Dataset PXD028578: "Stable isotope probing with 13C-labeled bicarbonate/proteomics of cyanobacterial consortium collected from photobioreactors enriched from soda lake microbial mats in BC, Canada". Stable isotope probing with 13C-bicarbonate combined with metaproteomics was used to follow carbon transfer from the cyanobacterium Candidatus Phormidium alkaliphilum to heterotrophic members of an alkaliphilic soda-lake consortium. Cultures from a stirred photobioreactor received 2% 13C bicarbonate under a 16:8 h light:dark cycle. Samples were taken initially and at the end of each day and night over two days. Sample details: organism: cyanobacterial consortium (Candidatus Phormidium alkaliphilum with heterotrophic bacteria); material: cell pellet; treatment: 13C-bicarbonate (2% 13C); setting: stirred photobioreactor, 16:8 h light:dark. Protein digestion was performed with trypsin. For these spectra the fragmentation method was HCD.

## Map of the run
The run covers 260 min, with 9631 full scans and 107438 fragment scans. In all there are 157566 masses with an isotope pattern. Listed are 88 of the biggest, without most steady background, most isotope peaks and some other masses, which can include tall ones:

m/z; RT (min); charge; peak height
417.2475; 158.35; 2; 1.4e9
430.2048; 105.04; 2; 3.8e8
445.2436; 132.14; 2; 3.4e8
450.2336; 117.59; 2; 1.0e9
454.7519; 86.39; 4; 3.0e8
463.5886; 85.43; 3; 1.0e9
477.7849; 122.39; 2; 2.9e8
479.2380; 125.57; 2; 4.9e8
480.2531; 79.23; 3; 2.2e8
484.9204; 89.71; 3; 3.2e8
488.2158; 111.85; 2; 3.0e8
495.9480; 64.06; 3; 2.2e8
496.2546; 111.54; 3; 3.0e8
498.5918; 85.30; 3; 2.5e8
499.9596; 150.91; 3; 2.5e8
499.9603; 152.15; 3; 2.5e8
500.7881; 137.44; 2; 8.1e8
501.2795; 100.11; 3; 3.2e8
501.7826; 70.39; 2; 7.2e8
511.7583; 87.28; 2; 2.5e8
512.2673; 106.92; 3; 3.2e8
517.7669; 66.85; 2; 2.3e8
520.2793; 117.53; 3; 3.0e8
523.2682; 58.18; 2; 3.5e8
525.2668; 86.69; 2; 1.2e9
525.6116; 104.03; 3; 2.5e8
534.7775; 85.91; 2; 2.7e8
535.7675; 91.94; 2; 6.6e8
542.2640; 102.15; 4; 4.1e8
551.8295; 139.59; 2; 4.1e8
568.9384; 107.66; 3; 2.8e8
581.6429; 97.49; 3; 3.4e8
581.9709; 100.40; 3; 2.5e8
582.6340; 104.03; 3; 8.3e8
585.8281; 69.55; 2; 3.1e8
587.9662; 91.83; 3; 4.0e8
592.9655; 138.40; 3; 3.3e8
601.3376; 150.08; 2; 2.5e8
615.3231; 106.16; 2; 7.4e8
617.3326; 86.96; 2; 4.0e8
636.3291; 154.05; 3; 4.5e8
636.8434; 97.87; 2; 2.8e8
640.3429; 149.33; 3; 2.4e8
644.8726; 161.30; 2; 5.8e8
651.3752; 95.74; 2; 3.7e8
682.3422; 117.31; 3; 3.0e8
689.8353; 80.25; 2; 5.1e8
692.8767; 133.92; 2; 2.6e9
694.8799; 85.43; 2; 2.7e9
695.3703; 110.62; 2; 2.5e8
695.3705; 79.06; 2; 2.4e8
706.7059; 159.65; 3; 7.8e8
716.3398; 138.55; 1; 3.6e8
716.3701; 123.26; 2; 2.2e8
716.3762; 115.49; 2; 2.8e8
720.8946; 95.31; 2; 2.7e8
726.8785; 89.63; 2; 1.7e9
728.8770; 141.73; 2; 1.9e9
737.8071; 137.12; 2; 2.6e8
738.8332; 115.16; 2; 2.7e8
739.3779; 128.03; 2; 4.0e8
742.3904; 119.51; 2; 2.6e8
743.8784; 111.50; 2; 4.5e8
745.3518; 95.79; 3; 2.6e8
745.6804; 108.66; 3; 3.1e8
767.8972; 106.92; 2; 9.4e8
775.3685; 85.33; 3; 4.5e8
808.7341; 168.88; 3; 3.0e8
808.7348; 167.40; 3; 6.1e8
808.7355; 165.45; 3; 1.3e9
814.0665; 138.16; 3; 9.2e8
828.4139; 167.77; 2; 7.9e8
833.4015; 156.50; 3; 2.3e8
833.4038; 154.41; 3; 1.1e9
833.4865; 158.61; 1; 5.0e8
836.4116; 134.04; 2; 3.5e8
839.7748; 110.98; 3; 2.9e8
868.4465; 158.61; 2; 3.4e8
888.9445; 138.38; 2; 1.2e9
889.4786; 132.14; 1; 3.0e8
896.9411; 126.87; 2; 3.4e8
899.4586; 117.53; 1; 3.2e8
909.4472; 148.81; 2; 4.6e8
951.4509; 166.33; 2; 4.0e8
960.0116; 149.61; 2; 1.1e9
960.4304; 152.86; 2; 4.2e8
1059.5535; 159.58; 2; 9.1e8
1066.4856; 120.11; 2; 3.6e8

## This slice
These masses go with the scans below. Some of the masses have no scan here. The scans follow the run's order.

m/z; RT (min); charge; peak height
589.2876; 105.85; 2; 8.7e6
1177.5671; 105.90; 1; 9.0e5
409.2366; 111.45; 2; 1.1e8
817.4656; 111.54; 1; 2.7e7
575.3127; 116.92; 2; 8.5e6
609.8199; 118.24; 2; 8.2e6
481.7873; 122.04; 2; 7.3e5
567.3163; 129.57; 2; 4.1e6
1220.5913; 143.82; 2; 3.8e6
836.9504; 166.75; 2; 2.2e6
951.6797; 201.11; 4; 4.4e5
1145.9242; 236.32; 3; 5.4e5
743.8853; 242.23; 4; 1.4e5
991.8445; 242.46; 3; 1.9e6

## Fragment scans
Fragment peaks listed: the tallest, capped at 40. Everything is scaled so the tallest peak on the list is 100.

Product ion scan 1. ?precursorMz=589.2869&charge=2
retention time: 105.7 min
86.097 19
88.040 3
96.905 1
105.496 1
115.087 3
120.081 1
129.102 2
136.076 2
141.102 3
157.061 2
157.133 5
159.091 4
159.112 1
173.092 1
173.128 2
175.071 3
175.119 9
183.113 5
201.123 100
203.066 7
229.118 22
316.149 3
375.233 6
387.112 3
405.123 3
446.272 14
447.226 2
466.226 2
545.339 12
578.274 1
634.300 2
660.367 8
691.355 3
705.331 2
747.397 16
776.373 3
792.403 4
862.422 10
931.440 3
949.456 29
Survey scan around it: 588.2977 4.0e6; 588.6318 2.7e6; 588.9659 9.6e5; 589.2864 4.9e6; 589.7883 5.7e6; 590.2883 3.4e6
Candidates:
- DLSDSDVASLR (confidence 99%)
Ion assignments: imm L/I = 86.097, a1 = 88.040, internal SD-CO = 175.071, y1 = 175.119, a2 = 201.123, internal SD = 203.066, b2 = 229.118, b3 = 316.149, y3 = 375.233, internal SDSD = 405.123, y4 = 446.272, y9-H2O^2 = 466.226, y5 = 545.339, y6 = 660.367, y7 = 747.397, y8 = 862.422, y9-H2O = 931.440, y9 = 949.456

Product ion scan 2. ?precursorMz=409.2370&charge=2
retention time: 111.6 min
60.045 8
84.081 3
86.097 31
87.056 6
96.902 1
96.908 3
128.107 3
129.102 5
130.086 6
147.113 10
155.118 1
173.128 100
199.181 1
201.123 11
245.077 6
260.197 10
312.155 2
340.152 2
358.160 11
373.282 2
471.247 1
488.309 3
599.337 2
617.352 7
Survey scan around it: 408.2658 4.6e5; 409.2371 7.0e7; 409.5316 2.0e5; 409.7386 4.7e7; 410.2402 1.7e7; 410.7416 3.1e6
Candidates:
- SLEDIIK (confidence 98%)
Ion assignments: a1 = 60.045, imm K-NH3 = 84.081, imm L/I = 86.097, y1-H2O = 129.102, y1-NH3 = 130.086, y1 = 147.113, a2 = 173.128, b2 = 201.123, internal ED = 245.077, y2 = 260.197, b3-H2O = 312.155, internal LED-H2O = 340.152, internal LED = 358.160, y3 = 373.282, internal LEDI = 471.247, y4 = 488.309, y5-H2O = 599.337, y5 = 617.352

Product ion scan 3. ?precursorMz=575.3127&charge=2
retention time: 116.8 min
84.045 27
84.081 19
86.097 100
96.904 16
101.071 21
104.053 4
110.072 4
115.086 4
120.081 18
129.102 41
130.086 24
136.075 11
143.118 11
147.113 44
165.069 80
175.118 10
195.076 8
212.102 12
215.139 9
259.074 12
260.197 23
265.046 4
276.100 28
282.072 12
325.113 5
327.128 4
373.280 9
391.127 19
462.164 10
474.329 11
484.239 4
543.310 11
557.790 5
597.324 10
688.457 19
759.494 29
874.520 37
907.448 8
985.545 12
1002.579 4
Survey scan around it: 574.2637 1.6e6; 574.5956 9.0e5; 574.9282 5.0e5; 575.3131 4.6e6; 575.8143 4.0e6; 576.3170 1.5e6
Candidates:
- M[Oxidation]QDAITTLIK (confidence 99%)
Ion assignments: imm Q-NH3 = 84.045, imm K-NH3 = 84.081, imm L/I = 86.097, imm Q = 101.071, imm M = 104.053, y1-H2O = 129.102, y1-NH3 = 130.086, y1 = 147.113, b2-CH4SO = 212.102, internal IT = 215.139, b2-NH3 = 259.074, y2 = 260.197, b2 = 276.100, b3-CH4SO = 327.128, y3 = 373.280, b3 = 391.127, b4 = 462.164, y4 = 474.329, precursor-CH4SO^2 = 543.310, y6 = 688.457, y7 = 759.494, y8 = 874.520, y9-NH3 = 985.545, y9 = 1002.579

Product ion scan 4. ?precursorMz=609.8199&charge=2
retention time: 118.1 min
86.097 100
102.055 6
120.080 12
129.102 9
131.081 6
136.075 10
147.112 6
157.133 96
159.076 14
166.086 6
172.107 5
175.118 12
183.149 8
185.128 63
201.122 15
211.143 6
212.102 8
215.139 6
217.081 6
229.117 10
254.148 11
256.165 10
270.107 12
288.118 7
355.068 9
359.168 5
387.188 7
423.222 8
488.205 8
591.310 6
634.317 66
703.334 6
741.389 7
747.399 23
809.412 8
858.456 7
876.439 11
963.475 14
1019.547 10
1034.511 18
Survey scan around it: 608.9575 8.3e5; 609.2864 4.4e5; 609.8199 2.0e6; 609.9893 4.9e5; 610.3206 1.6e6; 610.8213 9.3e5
Candidates:
- ALASEIPNFEK (confidence 99%)
Ion assignments: imm L/I = 86.097, imm E = 102.055, imm F = 120.080, y1-H2O = 129.102, internal AS-CO = 131.081, y1 = 147.112, a2 = 157.133, internal AS = 159.076, internal IP-CO = 183.149, b2 = 185.128, internal IP = 211.143, internal PN = 212.102, internal SE = 217.081, b3 = 256.165, internal ASE-H2O = 270.107, internal ASE = 288.118, internal PNF = 359.168, y3 = 423.222, y5 = 634.317, y6 = 747.399, y7 = 876.439, y8 = 963.475, y9 = 1034.511

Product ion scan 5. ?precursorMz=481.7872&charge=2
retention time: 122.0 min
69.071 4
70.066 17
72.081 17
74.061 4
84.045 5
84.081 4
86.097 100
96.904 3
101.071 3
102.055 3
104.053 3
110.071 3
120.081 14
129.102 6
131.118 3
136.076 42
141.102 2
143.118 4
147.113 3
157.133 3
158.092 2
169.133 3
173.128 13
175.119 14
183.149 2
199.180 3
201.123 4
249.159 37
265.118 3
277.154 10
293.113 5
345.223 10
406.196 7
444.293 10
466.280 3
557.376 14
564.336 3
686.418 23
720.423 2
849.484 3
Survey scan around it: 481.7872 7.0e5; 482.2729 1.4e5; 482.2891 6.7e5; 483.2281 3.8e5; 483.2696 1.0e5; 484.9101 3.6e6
Candidates:
- IYELVGIR (confidence 95%)
Ion assignments: imm V = 72.081, imm E-H2O = 84.045, imm L/I = 86.097, imm E = 102.055, imm Y = 136.076, y1-NH3 = 158.092, y1 = 175.119, a2 = 249.159, internal YE-CO = 265.118, b2 = 277.154, internal YE = 293.113, y3 = 345.223, b3 = 406.196, y4 = 444.293, y5 = 557.376, y6 = 686.418, y7 = 849.484

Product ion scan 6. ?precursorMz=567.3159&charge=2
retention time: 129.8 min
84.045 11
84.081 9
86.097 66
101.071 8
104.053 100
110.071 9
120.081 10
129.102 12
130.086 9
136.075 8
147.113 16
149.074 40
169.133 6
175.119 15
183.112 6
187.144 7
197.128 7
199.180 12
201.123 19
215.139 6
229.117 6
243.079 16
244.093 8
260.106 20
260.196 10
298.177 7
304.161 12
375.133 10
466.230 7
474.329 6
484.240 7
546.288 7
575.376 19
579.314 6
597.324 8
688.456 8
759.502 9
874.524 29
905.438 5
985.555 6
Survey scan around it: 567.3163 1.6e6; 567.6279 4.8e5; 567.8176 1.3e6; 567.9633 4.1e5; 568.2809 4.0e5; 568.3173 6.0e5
Against scan 3, this peptide measures about 15.99 Da lighter. The peaks in common include scan 3's y1, y2, y4, y6, y7 and y8. Shifted by that mass: that scan's b2 to 260.106, b3 to 375.133.
Candidates:
- MQDAITTLIK (confidence 99%)
Ion assignments: imm Q-NH3 = 84.045, imm K-NH3 = 84.081, imm L/I = 86.097, imm Q = 101.071, imm M = 104.053, y1-H2O = 129.102, y1-NH3 = 130.086, y1 = 147.113, internal IT-CO = 187.144, internal IT-H2O = 197.128, internal IT = 215.139, b2-NH3 = 243.079, internal QD = 244.093, b2 = 260.106, y2 = 260.196, b3 = 375.133, y4 = 474.329, y5 = 575.376, y6 = 688.456, y7 = 759.502, y8 = 874.524, y9-NH3 = 985.555

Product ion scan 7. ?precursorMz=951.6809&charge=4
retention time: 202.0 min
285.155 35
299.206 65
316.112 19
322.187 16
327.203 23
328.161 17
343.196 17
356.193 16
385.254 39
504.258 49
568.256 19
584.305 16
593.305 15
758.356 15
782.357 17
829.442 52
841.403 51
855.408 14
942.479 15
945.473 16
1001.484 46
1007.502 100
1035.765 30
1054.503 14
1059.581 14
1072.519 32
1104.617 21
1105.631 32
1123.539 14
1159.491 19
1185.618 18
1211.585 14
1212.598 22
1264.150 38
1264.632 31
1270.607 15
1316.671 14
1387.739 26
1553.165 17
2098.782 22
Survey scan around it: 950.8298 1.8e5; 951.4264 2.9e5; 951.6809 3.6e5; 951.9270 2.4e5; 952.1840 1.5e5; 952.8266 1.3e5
Candidates:
- IGGVAADLPYGWVDKC[Carbamidomethyl]EDFC[Carbamidomethyl]DYFDPKVDEYEK selected as M+3 (confidence 60%)
- other (confidence 40%)
Ion assignments: internal GGVA = 285.155, a4 = 299.206, b4 = 327.203, internal VDK = 343.196, y8^2 = 504.258, y4 = 568.256, b7 = 584.305, y6 = 782.357, y8 = 1007.502

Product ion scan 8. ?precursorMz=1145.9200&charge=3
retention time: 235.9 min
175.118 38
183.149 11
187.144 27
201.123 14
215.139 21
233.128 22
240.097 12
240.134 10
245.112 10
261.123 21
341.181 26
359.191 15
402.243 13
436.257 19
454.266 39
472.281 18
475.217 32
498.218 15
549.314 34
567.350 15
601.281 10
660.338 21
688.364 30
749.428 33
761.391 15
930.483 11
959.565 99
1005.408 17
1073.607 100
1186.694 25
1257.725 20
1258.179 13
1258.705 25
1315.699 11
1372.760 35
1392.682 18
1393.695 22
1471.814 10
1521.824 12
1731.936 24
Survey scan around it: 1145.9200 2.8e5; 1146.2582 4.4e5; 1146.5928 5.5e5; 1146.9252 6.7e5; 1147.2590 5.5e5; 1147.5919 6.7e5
Candidates:
- GTVTIIDPGEVDYTNEPYVDAINPLSIFNLR (confidence 90%)
Ion assignments: y1 = 175.118, internal TI-CO = 187.144, internal TV = 201.123, internal TI = 215.139, internal PY-CO = 233.128, b3-H2O = 240.134, internal PY = 261.123, b4-H2O = 341.181, b4 = 359.191, y3 = 402.243, b5-H2O = 454.266, b5 = 472.281, internal PYVD = 475.217, internal PGEVD = 498.218, y4 = 549.314, b6-H2O = 567.350, y6 = 749.428, y8 = 959.565, y9 = 1073.607, y10 = 1186.694, y11 = 1257.725, y12 = 1372.760, y13 = 1471.814, y15 = 1731.936

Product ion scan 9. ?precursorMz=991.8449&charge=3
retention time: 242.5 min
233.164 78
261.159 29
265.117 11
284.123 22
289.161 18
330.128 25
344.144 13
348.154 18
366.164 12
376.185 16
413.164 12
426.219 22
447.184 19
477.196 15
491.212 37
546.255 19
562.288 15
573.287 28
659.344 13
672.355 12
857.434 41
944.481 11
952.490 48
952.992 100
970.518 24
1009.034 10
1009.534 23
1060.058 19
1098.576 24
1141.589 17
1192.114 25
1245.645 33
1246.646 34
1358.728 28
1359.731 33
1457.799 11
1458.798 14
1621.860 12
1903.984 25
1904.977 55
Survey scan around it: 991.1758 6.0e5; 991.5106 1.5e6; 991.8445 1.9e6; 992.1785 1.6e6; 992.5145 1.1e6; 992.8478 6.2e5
Candidates:
- FIDN[Deamidated]VTYTLPGEYVLFQLGQVFHNR selected as M+2 (confidence 65%)
- FIDNVTYTLPGEYVLFQLGQVFHNR selected as M+3 (confidence 25%)
Ion assignments (top candidate): a2 = 233.164, b2 = 261.159, internal TY = 265.117, internal PGE = 284.123, y2 = 289.161, internal DN[Deamidated]V = 330.128, internal IDN[Deamidated] = 344.144, internal TYT-H2O = 348.154, internal TYT = 366.164, b3 = 376.185, y3 = 426.219, internal PGEY = 447.184, b4 = 491.212, internal PGEYV = 546.255, y4 = 573.287, y5 = 672.355, y7 = 857.434, y16^2 = 952.490, y16^2 isotope = 952.992, y8 = 970.518, y17^2 = 1009.034, y17^2 isotope = 1009.534, y9 = 1098.576, y10 = 1245.645, y10 isotope = 1246.646, y11 = 1358.728, y11 isotope = 1359.731, y12 = 1457.799, y12 isotope = 1458.798, y16 = 1903.984, y16 isotope = 1904.977

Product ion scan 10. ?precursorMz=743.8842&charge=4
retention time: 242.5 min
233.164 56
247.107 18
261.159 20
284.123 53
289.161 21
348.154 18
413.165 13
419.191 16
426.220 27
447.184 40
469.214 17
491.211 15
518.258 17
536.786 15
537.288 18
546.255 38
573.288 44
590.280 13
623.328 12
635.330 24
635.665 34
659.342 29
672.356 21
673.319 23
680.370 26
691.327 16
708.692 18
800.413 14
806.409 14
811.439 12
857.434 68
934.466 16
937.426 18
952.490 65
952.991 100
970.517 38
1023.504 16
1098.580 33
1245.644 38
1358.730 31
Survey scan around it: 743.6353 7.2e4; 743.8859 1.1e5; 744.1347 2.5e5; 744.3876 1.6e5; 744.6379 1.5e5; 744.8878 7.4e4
Candidates:
- FIDN[Deamidated]VTYTLPGEYVLFQLGQVFHNR selected as M+1 (confidence 90%)
Ion assignments: a2 = 233.164, b2 = 261.159, internal PGE = 284.123, y2 = 289.161, y3 = 426.220, internal PGEY = 447.184, b4 = 491.211, internal PGEYV = 546.255, y4 = 573.288, b5 = 590.280, y10^2 = 623.328, y16^3 = 635.330, y16^3 isotope = 635.665, internal PGEYVL = 659.342, y5 = 672.356, b6-H2O = 673.319, b6 = 691.327, y6 = 800.413, y7 = 857.434, b8-H2O = 937.426, y16^2 = 952.490, y16^2 isotope = 952.991, y8 = 970.517, y9 = 1098.580, y10 = 1245.644, y11 = 1358.730

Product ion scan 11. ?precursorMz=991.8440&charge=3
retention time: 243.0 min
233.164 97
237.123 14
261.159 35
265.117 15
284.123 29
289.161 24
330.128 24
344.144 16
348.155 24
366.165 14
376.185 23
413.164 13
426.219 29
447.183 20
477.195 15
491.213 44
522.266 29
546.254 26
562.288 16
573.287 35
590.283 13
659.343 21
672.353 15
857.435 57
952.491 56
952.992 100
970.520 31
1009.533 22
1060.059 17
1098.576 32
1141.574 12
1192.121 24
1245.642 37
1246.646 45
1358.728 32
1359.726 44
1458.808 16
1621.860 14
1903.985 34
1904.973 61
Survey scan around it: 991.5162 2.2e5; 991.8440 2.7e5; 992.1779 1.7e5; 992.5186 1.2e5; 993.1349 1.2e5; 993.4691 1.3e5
Candidates:
- FIDN[Deamidated]VTYTLPGEYVLFQLGQVFHNR selected as M+2 (confidence 85%)
- other (confidence 15%)
Ion assignments: a2 = 233.164, internal TY-CO = 237.123, b2 = 261.159, internal TY = 265.117, internal PGE = 284.123, y2 = 289.161, internal DN[Deamidated]V = 330.128, internal IDN[Deamidated] = 344.144, internal TYT-H2O = 348.155, internal TYT = 366.165, b3 = 376.185, y3 = 426.219, internal PGEY = 447.183, b4 = 491.213, internal PGEYV = 546.254, a5 = 562.288, y4 = 573.287, b5 = 590.283, y5 = 672.353, y7 = 857.435, y16^2 = 952.491, y16^2 isotope = 952.992, y8 = 970.520, y9 = 1098.576, y10 = 1245.642, y10 isotope = 1246.646, y11 = 1358.728, y11 isotope = 1359.726, y16 = 1903.985, y16 isotope = 1904.973

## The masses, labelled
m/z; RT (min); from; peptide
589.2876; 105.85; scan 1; DLSDSDVASLR
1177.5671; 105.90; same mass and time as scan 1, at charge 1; DLSDSDVASLR
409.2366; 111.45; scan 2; SLEDIIK
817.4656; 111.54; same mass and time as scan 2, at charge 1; SLEDIIK
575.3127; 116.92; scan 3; M[Oxidation]QDAITTLIK
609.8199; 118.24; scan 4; ALASEIPNFEK
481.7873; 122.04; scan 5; IYELVGIR
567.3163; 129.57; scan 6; MQDAITTLIK
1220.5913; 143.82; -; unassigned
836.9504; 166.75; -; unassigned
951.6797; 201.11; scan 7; IGGVAADLPYGWVDKC[Carbamidomethyl]EDFC[Carbamidomethyl]DYFDPKVDEYEK selected as M+3 (uncertain)
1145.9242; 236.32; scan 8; GTVTIIDPGEVDYTNEPYVDAINPLSIFNLR
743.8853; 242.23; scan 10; FIDN[Deamidated]VTYTLPGEYVLFQLGQVFHNR selected as M+1
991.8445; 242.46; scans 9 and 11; FIDN[Deamidated]VTYTLPGEYVLFQLGQVFHNR selected as M+2